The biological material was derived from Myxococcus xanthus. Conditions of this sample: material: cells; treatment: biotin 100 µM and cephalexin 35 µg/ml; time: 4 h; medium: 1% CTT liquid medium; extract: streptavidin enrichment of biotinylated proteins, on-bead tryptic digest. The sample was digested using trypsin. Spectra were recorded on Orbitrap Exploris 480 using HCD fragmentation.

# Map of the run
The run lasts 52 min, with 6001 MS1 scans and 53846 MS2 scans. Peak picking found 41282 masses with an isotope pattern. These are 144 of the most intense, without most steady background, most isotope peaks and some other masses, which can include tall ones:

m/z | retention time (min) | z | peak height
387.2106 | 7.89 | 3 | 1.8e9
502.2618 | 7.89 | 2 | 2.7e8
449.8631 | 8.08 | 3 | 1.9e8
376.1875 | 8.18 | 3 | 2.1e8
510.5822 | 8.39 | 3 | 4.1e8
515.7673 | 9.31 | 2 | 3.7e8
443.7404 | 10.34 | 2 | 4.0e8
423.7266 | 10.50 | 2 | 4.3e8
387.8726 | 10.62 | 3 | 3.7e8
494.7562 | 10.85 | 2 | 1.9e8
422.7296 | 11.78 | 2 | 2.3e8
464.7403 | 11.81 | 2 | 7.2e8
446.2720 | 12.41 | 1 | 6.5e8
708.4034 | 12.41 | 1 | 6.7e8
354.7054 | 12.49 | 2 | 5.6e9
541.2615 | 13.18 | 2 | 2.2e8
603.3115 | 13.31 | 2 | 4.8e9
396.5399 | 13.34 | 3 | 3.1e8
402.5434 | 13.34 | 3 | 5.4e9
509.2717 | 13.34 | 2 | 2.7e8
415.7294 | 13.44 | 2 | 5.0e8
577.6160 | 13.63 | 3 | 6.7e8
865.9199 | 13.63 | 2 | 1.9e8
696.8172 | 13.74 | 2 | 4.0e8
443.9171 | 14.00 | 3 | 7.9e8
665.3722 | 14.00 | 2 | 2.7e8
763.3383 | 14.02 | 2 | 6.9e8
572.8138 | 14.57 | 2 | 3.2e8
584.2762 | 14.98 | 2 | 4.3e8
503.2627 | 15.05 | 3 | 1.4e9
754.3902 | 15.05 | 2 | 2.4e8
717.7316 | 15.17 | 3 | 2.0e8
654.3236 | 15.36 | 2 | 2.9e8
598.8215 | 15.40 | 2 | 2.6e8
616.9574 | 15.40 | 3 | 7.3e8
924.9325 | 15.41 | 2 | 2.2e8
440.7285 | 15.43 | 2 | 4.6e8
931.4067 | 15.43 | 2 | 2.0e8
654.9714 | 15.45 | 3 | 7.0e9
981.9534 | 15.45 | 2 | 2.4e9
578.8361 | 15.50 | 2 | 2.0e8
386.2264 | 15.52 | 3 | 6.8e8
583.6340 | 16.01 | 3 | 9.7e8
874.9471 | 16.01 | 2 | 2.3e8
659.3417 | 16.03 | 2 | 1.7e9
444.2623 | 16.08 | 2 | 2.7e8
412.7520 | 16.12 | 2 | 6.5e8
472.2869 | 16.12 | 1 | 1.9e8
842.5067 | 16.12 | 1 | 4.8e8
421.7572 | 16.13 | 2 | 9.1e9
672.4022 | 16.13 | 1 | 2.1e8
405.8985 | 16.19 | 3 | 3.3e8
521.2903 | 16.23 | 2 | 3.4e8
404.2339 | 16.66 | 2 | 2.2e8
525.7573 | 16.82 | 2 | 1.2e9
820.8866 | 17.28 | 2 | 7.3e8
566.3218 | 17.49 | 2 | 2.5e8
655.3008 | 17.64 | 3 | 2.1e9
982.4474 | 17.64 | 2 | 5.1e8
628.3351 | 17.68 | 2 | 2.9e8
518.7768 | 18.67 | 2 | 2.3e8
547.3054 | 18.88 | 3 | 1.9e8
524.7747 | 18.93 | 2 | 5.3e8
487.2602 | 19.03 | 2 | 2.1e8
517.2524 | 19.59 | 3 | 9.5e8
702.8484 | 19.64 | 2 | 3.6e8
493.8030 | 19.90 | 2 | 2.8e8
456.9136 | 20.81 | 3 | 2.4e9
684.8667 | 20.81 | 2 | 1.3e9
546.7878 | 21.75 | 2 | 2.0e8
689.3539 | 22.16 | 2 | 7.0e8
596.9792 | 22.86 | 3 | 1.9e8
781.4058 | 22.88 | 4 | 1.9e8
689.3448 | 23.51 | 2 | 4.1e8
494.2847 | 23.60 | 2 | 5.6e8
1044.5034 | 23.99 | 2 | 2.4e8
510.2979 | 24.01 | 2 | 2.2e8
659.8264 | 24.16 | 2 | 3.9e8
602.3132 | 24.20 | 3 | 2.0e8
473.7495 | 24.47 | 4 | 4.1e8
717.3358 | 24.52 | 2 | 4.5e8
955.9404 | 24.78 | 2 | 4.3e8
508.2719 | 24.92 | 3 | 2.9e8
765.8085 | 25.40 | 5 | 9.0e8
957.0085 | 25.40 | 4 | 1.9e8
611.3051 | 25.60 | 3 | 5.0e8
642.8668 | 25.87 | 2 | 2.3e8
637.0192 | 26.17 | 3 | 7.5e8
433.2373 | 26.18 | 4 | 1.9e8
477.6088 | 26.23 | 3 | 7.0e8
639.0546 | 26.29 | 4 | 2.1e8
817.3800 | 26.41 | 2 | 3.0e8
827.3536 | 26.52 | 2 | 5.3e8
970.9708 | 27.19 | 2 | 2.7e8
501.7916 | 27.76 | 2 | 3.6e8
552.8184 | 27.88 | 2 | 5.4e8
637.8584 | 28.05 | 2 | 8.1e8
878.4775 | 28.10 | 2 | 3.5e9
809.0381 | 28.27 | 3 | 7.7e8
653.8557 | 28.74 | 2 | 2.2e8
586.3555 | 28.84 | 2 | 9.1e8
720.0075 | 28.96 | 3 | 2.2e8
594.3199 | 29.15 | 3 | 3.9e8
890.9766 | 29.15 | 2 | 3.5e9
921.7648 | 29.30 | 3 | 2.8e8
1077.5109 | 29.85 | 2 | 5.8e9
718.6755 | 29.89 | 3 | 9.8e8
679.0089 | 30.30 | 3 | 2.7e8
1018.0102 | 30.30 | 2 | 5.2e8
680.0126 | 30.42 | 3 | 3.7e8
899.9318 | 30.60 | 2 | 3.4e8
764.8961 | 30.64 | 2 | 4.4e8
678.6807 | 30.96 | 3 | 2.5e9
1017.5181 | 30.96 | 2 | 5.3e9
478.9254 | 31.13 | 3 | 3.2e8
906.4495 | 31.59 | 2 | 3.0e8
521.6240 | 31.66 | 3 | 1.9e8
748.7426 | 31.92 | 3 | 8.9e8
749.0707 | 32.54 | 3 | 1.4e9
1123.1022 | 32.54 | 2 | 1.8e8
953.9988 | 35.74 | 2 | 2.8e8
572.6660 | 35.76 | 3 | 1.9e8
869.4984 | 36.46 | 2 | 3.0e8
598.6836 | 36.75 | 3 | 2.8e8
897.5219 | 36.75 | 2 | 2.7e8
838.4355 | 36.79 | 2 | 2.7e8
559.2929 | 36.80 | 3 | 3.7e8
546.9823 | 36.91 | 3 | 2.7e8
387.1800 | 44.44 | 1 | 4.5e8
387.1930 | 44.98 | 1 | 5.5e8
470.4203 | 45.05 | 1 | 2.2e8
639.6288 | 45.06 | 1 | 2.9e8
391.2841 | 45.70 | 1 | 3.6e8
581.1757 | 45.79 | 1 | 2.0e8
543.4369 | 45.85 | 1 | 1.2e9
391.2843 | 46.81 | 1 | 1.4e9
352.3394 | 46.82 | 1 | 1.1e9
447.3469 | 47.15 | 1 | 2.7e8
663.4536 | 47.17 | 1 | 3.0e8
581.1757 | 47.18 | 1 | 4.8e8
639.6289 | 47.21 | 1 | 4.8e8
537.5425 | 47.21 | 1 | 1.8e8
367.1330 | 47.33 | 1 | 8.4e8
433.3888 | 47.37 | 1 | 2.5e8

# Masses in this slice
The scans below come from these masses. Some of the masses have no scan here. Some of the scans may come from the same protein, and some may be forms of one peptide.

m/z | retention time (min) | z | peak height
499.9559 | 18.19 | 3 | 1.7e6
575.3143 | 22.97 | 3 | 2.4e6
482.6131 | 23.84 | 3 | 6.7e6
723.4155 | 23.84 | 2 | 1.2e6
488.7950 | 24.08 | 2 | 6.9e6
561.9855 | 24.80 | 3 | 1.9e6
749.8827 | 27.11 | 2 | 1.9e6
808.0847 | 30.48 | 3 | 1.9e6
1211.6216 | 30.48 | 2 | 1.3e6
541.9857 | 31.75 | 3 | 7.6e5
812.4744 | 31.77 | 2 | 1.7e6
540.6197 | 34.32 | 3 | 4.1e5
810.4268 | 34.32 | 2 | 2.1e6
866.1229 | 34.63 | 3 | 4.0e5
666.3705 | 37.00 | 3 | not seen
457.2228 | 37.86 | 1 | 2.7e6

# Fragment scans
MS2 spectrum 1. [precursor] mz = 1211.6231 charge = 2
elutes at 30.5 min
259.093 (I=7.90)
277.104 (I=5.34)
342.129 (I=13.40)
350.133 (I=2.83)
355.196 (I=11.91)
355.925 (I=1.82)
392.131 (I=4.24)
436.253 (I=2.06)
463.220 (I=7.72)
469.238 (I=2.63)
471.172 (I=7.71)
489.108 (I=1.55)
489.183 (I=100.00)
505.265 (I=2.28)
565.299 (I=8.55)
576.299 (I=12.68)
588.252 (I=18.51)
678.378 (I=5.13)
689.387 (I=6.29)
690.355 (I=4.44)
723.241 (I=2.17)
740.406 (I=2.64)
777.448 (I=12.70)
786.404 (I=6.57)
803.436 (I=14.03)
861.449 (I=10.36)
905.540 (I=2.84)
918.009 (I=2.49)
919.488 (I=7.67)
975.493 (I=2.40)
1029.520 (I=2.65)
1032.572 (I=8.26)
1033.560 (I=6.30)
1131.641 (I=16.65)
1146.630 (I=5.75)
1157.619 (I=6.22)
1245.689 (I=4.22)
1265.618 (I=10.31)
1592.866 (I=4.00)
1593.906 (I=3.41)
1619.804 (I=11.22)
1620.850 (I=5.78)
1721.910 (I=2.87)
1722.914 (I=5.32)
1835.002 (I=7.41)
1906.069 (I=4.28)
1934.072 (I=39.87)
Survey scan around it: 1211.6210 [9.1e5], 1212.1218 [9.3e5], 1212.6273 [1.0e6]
Peak annotations:
y(4) 489.183
b(17) 1934.072
y(5) 588.252
b(7) 803.436
internal-PDE 342.129
b(5) 576.299
internal-PEK 355.196
y(14) 1619.804
b(15) 2+ 861.449
y(11) 1265.618
internal-PPQIE 565.299
y(2)-H2O 259.093
internal-IDYA 463.220
y(4)-H2O 471.172
b(16) 1835.002
b(7)-NH3 786.404
b(6) 689.387
b(10) 1157.619
y(2) 277.104
b(15) M+1 1722.914
internal-PPQIEI 678.378
a(17) 1906.069
y(3) 392.131
b(14) 1592.866
b(15) 1721.910
internal-DYA 350.133
b(9) 1029.520
b(13) 2+ 740.406
internal-NPEK 469.238
b(16) 2+ 918.009
b(4) 505.265
internal-PPQI 436.253
Leading candidate: IIDYALNPEKPPQIEIVPDEE
Certainty: 95%
Next best: IIDYALNPEKPPQLEIVPDEE (5%)

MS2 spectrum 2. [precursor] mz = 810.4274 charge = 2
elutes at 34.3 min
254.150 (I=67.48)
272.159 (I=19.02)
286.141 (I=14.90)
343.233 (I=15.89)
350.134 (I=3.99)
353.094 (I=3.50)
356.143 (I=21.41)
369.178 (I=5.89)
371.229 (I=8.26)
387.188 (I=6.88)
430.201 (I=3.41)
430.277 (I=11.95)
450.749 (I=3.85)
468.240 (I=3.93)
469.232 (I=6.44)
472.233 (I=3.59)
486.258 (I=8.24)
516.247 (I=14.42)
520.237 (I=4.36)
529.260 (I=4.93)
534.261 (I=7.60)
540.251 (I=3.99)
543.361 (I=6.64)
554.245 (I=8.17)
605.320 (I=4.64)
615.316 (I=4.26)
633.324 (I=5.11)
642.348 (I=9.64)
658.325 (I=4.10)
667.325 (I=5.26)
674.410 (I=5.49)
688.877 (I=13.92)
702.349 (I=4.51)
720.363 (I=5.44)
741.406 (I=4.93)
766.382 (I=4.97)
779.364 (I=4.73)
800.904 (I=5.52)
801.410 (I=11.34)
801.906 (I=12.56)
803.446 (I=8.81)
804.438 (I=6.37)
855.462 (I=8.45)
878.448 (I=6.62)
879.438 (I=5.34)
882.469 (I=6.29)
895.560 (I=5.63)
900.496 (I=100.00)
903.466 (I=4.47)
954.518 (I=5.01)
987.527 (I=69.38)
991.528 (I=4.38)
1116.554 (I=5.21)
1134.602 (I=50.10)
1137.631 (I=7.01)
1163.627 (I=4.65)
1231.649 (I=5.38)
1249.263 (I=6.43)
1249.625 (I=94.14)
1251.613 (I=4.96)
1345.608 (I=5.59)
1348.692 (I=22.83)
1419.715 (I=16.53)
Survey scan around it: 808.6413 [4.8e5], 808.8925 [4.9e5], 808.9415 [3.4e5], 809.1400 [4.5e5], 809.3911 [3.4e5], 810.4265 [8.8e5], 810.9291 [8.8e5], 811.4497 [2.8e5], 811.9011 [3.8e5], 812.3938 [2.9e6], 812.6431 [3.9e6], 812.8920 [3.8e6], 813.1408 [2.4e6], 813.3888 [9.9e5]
Peak annotations:
y(8) 900.496
y(11) 1249.625
y(9) 987.527
b(3)-H2O 254.150
y(10) 1134.602
y(12) 1348.692
b(3) 272.159
y(13) 1419.715
a(4) 343.233
internal-AVD 286.141
precursor-NH3 2+ 801.906
y(4) 430.277
y(7) 803.446
b(4) 371.229
b(5) 486.258
internal-TAVD 387.188
y(5) 543.361
y(6) 674.410
b(7) 720.363
b(6) 633.324
b(7)-H2O 702.349
b(6)-H2O 615.316
internal-DFS 350.134
b(5)-H2O 468.240
y(8) 2+ 450.749
Leading candidate: VTAVDFSPEMIAALR
Certainty: 99%

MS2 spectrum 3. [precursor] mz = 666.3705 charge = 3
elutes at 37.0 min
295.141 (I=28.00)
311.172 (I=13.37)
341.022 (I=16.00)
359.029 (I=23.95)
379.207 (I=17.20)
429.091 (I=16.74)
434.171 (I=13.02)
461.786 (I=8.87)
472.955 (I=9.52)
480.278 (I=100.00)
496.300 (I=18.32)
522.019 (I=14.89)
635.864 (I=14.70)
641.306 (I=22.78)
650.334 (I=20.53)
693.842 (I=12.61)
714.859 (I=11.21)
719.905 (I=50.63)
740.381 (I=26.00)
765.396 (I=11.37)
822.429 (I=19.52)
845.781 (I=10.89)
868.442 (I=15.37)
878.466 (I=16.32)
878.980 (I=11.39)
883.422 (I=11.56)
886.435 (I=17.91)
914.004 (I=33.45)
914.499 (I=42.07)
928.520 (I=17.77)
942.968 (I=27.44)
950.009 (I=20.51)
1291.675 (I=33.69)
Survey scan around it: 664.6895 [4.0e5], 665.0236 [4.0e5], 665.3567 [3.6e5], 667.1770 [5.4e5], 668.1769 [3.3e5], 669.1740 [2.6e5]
Peak annotations:
y(16) 2+ M+1 914.499
y(11) 1291.675
y(16) 2+ 914.004
y(6) 740.381
y(5) 641.306
y(3) 379.207
y(15) 2+ 878.466
y(7) 868.442
y(13) 2+ 765.396
y(12) 2+ 714.859
Leading candidate: VAALLTHPNIVQVFDFGR
Certainty: 99%

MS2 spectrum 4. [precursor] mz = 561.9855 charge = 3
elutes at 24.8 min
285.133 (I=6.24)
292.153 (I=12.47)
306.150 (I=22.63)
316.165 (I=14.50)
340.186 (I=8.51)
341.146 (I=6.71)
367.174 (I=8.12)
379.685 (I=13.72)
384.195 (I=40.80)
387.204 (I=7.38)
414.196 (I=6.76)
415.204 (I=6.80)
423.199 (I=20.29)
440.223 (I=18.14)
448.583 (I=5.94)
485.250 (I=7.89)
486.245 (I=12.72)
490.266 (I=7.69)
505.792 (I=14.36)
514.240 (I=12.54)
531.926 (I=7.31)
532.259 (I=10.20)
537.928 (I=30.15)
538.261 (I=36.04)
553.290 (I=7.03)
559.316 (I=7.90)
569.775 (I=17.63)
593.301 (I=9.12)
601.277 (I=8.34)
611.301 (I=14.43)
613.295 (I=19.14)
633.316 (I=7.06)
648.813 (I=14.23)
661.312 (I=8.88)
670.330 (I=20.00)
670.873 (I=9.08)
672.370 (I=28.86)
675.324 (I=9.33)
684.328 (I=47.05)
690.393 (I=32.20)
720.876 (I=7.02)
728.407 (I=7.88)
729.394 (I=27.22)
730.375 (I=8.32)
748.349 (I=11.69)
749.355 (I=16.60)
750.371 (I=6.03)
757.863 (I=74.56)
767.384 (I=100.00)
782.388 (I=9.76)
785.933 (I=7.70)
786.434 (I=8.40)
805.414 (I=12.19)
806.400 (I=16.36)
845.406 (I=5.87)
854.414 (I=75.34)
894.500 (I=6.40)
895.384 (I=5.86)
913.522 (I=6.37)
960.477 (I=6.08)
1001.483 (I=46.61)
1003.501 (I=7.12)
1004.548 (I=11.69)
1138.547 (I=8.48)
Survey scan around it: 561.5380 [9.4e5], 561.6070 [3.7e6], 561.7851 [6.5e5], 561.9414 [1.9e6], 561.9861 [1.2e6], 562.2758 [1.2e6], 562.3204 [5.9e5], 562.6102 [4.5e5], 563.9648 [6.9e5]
Peak annotations:
y(6) 690.393
y(12) 2+ 672.370
y(13) 2+ 729.394
y(7) 805.414
y(9) 1004.548
y(14) 2+ M+1 786.434
y(10) 2+ 559.316
y(14) 2+ 785.933
y(13)-NH3 2+ 720.876
y(12) 3+ 448.583
Leading candidate: LLNPELAKDPSFIAR
Certainty: 90%
Another precursor seems to contribute: APFAASHFSPGQFYR (3+, m/z 561.61): b(3) 316.165, b(4) 387.204, y(3) 485.250, y(5) 670.330, y(6) 767.384, y(7) 854.414, y(8) 1001.483, y(9) 1138.547

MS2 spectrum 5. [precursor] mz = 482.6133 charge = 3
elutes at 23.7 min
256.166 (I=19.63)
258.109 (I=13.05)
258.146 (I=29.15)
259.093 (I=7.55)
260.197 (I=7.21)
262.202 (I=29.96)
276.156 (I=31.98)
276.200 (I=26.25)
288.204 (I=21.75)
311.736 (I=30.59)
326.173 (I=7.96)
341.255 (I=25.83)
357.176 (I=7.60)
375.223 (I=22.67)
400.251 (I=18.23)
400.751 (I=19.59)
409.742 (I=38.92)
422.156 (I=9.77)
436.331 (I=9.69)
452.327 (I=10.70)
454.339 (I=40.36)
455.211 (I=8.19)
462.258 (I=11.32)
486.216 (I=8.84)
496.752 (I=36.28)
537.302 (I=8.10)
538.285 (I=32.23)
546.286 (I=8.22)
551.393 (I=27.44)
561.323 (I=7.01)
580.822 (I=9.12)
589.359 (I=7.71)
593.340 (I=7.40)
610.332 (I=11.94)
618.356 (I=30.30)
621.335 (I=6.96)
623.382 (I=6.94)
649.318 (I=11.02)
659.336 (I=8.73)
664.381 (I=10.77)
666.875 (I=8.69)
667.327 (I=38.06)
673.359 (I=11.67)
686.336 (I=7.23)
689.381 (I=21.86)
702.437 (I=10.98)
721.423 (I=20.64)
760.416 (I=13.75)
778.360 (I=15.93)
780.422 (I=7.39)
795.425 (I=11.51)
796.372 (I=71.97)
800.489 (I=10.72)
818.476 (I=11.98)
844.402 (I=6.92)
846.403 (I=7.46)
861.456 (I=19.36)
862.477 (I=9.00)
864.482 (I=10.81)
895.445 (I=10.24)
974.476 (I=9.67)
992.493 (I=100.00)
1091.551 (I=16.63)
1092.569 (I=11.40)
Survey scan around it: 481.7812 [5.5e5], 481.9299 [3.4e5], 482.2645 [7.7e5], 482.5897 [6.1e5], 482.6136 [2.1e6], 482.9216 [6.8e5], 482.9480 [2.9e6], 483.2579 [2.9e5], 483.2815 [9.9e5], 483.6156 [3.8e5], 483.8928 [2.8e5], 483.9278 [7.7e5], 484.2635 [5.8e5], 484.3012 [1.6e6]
Peak annotations:
y(8) 992.493
y(6) 796.372
b(4) 454.339
y(5) 667.327
y(8) 2+ 496.752
y(4) 538.285
y(2) 276.156
y(2)-H2O 258.146
b(5) 551.393
b(5) 2+ 276.200
internal-LKV 341.255
y(3) 375.223
y(6)-H2O 778.360
y(10) 2+ 610.332
y(5)-H2O 649.318
y(7) 895.445
internal-EEY 422.156
b(4)-H2O 436.331
y(8)-H2O 974.476
y(11) 2+ 666.875
y(9) 2+ 546.286
internal-PVEE 455.211
internal-PVE 326.173
internal-EE 259.093
Leading candidate: LLKVPVEEYVEK
Certainty: 99%

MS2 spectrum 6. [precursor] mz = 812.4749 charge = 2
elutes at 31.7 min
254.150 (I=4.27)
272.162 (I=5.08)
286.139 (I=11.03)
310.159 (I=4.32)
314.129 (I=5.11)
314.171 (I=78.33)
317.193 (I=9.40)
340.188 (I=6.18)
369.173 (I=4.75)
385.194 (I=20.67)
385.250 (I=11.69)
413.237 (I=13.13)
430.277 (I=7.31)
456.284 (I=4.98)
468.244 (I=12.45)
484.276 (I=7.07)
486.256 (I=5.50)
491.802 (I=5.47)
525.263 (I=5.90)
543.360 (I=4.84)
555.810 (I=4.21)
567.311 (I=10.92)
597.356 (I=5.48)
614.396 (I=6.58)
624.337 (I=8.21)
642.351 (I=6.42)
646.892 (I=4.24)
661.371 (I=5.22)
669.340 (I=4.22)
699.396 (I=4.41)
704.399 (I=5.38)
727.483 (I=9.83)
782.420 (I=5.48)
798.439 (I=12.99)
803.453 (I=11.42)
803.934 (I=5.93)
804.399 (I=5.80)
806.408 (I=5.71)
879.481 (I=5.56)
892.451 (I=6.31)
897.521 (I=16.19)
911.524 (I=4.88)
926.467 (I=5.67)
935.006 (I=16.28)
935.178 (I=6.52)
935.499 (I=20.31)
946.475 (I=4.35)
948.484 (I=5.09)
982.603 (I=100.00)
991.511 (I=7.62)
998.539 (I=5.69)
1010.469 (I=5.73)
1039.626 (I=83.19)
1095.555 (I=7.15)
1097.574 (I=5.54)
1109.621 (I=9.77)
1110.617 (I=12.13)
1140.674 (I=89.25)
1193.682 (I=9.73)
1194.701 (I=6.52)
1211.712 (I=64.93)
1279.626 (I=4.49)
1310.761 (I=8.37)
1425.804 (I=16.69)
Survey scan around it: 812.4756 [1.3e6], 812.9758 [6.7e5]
Peak annotations:
y(10) 982.603
y(12) 1140.674
y(11) 1039.626
b(3) 314.171
y(13) 1211.712
y(15) 1425.804
b(4) 413.237
internal-DVA 286.139
b(6)-H2O 567.311
y(7) 727.483
y(3) 317.193
b(7)-H2O 624.337
y(4) 430.277
b(5) 484.276
y(6) 614.396
b(7) 642.351
y(13)-H2O 2+ 597.356
y(10) 2+ 491.802
y(15)-H2O 2+ 704.399
internal-VAT 272.162
a(5) 456.284
y(5) 543.360
internal-VAT-H2O 254.150
y(14)-H2O 2+ 646.892
Leading candidate: VVDVATGPGTLALLAAR
Certainty: 99%

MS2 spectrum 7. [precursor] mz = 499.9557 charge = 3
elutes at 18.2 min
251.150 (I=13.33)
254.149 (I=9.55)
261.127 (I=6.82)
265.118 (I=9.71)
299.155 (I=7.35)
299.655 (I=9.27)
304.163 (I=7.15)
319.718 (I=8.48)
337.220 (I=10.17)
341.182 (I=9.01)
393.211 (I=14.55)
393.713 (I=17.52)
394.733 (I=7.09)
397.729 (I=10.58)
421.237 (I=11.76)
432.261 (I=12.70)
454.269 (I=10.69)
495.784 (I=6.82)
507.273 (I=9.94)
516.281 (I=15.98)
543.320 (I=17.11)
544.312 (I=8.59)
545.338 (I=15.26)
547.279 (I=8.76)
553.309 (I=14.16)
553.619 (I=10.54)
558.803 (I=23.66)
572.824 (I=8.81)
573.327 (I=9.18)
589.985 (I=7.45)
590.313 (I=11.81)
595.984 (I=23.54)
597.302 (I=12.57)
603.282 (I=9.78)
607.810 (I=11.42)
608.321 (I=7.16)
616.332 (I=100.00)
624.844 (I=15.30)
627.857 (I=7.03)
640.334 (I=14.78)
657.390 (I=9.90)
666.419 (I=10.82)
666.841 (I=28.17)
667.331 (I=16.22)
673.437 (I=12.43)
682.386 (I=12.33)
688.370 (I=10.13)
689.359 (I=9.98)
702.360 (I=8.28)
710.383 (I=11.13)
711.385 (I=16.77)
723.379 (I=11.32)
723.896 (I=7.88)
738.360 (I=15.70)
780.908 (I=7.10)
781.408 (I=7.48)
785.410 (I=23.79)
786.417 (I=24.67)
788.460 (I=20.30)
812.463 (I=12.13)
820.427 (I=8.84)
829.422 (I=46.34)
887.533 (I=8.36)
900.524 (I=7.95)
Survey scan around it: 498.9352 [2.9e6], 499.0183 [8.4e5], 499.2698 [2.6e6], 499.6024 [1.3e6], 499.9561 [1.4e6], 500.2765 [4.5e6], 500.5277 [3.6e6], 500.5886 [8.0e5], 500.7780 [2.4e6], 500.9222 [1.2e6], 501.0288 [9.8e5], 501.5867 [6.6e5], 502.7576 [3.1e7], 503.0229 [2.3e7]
Peak annotations:
b(2) 251.150
b(7) 2+ 421.237
y(12) 3+ 454.269
y(7) 2+ 397.729
y(6) 657.390
y(3)-NH3 341.182
y(5) 544.312
b(11) 2+ 627.857
y(9) 2+ 495.784
Leading candidate: HLEKPVHISVNPK
Certainty: 90%

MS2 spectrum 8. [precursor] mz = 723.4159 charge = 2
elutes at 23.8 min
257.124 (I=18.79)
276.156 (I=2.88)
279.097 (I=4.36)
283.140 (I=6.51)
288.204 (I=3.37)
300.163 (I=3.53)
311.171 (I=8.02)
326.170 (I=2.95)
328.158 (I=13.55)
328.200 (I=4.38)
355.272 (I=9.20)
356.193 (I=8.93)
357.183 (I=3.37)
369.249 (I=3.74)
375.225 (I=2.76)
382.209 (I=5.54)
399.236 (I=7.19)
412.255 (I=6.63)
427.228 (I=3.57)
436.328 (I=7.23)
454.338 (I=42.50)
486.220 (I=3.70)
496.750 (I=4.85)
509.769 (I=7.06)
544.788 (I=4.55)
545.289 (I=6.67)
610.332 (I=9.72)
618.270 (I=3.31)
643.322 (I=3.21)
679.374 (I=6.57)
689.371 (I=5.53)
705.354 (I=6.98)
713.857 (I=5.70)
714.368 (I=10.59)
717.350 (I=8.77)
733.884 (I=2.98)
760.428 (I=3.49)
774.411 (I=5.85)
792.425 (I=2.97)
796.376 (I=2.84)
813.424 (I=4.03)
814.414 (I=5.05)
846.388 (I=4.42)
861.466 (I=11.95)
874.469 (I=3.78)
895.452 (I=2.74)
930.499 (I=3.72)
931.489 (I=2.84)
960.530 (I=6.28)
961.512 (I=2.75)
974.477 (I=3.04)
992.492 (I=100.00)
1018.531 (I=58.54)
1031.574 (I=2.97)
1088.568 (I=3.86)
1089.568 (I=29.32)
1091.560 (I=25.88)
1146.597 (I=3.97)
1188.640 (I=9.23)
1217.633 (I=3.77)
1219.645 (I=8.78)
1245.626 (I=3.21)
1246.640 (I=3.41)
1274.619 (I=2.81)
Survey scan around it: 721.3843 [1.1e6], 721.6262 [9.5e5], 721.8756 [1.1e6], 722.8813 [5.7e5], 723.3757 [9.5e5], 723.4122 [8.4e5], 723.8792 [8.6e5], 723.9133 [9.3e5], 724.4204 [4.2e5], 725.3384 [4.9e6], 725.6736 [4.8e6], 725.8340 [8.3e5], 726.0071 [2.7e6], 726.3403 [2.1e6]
The same neutral mass as scan 5, in a different charge state and at about the same time. Recurring here: that scan's b(4), y(2), y(3), y(6), y(7), y(8), y(8) 2+ and y(10) 2+.
Peak annotations:
y(8) 992.492
b(4) 454.338
y(9) 1091.560
y(10) 2+ 610.332
b(3) 355.272
y(10) 1219.645
internal-PVEEYV 717.350
b(4)-H2O 436.328
y(8) 2+ 496.750
y(8)-H2O 974.477
internal-PVE 326.170
y(2) 276.156
y(6) 796.376
y(3) 375.225
y(7) 895.452
Leading candidate: LLKVPVEEYVEK
Certainty: 99%
Another precursor seems to contribute: DIADAVTAAGVEVSK (2+, m/z 723.38): b(5) 486.220, y(9) 861.466, y(10) 960.530, y(11) 1031.574, y(12) 1146.597, y(13) 1217.633

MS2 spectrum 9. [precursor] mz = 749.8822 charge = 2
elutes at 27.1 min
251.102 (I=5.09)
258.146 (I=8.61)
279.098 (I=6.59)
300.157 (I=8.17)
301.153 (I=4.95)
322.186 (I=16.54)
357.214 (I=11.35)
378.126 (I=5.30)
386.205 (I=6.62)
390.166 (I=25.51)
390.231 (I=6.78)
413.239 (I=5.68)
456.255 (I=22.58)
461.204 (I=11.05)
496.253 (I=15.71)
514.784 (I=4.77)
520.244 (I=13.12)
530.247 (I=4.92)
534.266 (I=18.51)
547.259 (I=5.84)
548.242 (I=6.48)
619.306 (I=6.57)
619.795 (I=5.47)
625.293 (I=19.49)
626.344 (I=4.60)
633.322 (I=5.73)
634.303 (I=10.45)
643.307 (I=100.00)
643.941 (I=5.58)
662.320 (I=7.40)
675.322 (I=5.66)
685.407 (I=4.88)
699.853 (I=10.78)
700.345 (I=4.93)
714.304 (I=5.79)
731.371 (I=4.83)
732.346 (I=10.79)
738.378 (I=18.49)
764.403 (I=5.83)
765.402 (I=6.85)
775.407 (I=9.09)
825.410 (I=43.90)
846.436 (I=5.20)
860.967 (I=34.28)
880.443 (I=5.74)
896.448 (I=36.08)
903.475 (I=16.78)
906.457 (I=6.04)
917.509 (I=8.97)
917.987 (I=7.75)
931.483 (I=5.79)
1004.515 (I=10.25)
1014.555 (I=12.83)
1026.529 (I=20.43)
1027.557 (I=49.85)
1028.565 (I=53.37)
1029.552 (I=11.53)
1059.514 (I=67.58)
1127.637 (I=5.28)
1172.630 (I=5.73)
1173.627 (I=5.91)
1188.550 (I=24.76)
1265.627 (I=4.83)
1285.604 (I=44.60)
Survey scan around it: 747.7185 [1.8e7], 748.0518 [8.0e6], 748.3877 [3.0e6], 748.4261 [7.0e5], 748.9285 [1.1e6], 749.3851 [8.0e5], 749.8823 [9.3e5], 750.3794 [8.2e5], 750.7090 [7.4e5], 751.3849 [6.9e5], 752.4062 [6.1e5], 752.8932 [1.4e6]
Peak annotations:
y(11) 2+ 643.307
y(9) 1059.514
y(11) 1285.604
y(7) 825.410
y(8) 896.448
internal-PEY 390.166
y(10) 1188.550
y(5) 625.293
y(6) 738.378
y(4) 496.253
internal-PEYA 461.204
y(12) 2+ 699.853
y(11)-H2O 2+ 634.303
Leading candidate: VLPEYASLESFSR as its M+1 isotope
Certainty: 99%

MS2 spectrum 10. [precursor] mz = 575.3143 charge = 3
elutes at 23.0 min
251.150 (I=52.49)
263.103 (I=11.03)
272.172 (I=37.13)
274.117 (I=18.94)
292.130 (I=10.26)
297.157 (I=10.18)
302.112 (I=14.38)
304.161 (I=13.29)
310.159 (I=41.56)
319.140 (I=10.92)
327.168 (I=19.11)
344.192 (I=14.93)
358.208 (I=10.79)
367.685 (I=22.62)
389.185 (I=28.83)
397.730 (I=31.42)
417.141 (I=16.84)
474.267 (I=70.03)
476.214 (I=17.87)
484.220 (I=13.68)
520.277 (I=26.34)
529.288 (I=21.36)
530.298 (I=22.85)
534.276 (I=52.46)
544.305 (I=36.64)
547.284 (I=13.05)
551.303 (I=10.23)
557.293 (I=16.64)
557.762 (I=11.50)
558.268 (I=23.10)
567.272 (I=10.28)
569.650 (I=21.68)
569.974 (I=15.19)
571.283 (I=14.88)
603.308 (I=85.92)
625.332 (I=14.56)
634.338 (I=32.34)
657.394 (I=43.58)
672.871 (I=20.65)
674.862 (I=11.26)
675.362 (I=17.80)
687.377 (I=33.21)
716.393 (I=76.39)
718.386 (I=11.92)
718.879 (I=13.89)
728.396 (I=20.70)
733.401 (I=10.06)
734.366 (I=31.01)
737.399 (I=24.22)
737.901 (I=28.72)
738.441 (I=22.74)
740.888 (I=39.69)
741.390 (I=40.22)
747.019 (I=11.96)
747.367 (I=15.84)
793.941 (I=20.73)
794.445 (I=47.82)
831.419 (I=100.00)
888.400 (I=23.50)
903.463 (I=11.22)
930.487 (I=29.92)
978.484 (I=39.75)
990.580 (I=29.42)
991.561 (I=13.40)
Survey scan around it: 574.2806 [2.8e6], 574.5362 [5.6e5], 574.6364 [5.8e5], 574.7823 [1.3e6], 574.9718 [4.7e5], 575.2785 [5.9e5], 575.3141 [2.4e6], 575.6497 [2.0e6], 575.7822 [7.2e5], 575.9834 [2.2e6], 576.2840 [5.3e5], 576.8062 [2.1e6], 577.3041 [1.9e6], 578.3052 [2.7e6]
Compared with scan 7, this peptide measures about 226.08 Da heavier. The peaks in common include scan 7's b(2), y(5), y(6) and y(7) 2+. Shifted by that mass, divided by the ion's charge: that scan's b(7) 2+ to 534.276, b(11) 2+ to 740.888.
Peak annotations:
b(5) 831.419
b(2) 251.150
b(7) 2+ 534.276
y(7) 794.445
y(6) 657.394
b(11) 2+ M+1 741.390
b(11) 2+ 740.888
y(5) 544.305
b(9) 2+ 634.338
y(7) 2+ 397.730
b(4) 734.366
b(6) 930.487
y(9) 990.580
y(11) 2+ M+1 737.901
y(11) 2+ 737.399
b(4) 2+ 367.685
y(12) 2+ 793.941
y(11)-H2O 2+ 728.396
y(10) 2+ 672.871
b(10)-NH3 2+ 675.362
b(9)-H2O 2+ 625.332
internal-EK(+226.08) 484.220
b(10)-H2O 2+ 674.862
y(3) 358.208
internal-K(+226.08)PV 551.303
Leading candidate: HLEK(+226.08)PVHISVNPK
Certainty: 90%

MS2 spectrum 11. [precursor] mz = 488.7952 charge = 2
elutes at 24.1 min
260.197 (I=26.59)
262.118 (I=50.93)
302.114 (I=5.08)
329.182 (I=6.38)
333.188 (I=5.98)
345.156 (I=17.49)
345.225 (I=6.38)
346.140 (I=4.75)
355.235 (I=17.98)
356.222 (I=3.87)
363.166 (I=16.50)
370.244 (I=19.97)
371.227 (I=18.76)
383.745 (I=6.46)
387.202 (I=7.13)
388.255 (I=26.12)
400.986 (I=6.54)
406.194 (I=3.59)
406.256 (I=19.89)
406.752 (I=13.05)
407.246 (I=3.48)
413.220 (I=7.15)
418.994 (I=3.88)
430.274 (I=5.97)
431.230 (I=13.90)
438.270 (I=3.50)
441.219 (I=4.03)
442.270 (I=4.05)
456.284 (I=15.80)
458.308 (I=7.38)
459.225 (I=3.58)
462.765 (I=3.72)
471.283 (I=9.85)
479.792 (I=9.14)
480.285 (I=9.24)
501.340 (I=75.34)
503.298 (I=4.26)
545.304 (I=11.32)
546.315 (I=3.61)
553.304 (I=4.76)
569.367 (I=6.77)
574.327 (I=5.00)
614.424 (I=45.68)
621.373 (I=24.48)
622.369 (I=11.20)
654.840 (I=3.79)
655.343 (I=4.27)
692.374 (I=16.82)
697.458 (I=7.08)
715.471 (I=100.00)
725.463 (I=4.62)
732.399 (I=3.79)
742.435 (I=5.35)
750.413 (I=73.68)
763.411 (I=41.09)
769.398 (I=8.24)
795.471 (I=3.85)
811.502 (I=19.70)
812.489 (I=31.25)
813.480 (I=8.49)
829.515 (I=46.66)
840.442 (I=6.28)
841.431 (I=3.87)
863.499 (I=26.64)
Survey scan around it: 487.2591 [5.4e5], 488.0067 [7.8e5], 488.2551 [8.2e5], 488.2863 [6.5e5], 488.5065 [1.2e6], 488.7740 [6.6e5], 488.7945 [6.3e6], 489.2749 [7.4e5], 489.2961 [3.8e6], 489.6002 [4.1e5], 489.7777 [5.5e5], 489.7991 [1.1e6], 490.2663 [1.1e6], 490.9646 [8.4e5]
Peak annotations:
y(6) 715.471
y(4) 501.340
b(2) 262.118
y(7) 829.515
y(5) 614.424
y(7)-NH3 812.489
y(2) 260.197
y(3) 388.255
y(3)-H2O 370.244
y(7)-H2O 2+ 406.256
y(7)-H2O 811.502
y(3)-NH3 371.227
internal-LIQ 355.235
b(3)-H2O 345.156
b(3) 363.166
internal-TLIQ 456.284
y(7)-NH3 2+ 406.752
precursor-NH3 2+ 480.285
precursor-H2O 2+ 479.792
y(6)-H2O 697.458
internal-NTL 329.182
b(3)-NH3 346.140
internal-NTLI 442.270
b(4)-NH3 459.225
Leading candidate: FNTLIQIK
Certainty: 99%
Another precursor seems to contribute: ILEYLAVR (2+, m/z 488.80): y(3) 345.225, y(4) 458.308, y(5) 621.373, y(6) 750.413, y(7) 863.499

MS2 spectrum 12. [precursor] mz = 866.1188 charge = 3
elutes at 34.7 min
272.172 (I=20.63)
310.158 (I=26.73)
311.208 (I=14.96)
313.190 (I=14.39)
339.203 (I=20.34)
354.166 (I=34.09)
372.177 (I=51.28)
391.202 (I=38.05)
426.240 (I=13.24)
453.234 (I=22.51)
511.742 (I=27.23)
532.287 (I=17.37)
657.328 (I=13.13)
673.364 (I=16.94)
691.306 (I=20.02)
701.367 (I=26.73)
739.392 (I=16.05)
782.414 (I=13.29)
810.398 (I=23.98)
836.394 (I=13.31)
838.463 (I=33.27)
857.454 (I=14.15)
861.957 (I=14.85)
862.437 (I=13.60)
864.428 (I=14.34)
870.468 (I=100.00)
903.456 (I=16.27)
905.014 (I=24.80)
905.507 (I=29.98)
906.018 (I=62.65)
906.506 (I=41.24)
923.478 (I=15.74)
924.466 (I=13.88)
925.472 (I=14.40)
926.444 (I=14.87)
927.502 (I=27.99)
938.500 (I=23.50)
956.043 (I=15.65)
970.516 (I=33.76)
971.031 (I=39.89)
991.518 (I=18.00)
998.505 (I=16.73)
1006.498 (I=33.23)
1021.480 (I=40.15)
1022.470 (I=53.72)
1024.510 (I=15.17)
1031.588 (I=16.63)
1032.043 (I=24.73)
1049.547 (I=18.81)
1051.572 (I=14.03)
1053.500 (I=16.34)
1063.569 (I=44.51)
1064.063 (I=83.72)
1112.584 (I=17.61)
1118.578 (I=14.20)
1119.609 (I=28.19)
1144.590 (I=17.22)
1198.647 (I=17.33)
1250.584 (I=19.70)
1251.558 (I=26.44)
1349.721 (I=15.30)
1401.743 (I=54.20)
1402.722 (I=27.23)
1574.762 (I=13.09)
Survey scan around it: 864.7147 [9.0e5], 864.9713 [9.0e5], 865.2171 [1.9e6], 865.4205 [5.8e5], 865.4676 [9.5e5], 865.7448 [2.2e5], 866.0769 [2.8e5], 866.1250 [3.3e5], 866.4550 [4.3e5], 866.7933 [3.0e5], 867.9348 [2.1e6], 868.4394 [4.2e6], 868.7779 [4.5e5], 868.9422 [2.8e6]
Peak annotations:
y(16) 2+ 870.468
y(19) 2+ M+1 1064.063
y(12) 1401.743
b(3) 372.177
y(19) 2+ 1063.569
y(3) 391.202
b(3)-H2O 354.166
y(18) 2+ 970.516
y(12) 2+ 701.367
b(4)-H2O 453.234
internal-LPGA 339.203
y(16)-NH3 2+ 861.957
b(7) 857.454
b(5) 657.328
Leading candidate: EIEVWSLPGAIPEKIEVDVTPM(+15.99)K
Certainty: 90%

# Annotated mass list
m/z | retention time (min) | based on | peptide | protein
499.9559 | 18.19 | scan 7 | HLEKPVHISVNPK | rplY
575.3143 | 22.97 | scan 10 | HLEK(+226.08)PVHISVNPK | rplY
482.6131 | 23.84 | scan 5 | LLKVPVEEYVEK | Uncharacterized protein (A0AAE6G280)
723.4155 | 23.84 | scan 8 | LLKVPVEEYVEK | Uncharacterized protein (A0AAE6G280)
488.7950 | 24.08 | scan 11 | FNTLIQIK | rplY
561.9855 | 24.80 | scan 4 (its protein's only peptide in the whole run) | LLNPELAKDPSFIAR | Protein kinase (A0AAE6FWA3) (rests on one peptide)
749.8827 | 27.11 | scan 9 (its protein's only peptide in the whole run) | VLPEYASLESFSR as its M+1 isotope | Serine/threonine protein kinase (A0A7Y4MSA4) (rests on one peptide)
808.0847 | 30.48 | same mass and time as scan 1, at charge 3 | IIDYALNPEKPPQIEIVPDEE | Uncharacterized protein (A0AAE6G280)
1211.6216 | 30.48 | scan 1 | IIDYALNPEKPPQIEIVPDEE | Uncharacterized protein (A0AAE6G280)
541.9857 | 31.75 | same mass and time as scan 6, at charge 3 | VVDVATGPGTLALLAAR | Ubiquinone biosynthesis protein UbiE (A0AAE6KSF5)
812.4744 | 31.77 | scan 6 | VVDVATGPGTLALLAAR | Ubiquinone biosynthesis protein UbiE (A0AAE6KSF5)
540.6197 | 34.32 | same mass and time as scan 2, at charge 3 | VTAVDFSPEMIAALR | Ubiquinone biosynthesis protein UbiE (A0AAE6KSF5)
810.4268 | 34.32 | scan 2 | VTAVDFSPEMIAALR | Ubiquinone biosynthesis protein UbiE (A0AAE6KSF5)
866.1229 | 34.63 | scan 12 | EIEVWSLPGAIPEKIEVDVTPM(+15.99)K | rplY
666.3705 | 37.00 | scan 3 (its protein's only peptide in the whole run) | VAALLTHPNIVQVFDFGR | Serine/threonine protein kinase (A0A7Y4MSA4) (rests on one peptide)
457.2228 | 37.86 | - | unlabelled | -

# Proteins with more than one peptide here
- Scans 1, 5 and 8: 2 peptides of Uncharacterized protein (BHS09_22540, A0AAE6G280). These scans cover residues 53-85 of its 169 residues.
- Scans 2 and 6: 2 peptides of Ubiquinone biosynthesis protein UbiE (BHS09_14650, A0AAE6KSF5). These scans cover residues 47-63 and 68-82 of its 269 residues.
- Scans 3 and 9: 2 peptides of Serine/threonine protein kinase (HNV28_18370, A0A7Y4MSA4). These scans cover residues 45-57 and 65-82 of its 392 residues.
- Scans 7, 10, 11 and 12: 3 peptides of Large ribosomal subunit protein bL25 (rplY, Q1D293). These scans cover residues 38-50, 62-69 and 132-154 of its 220 residues.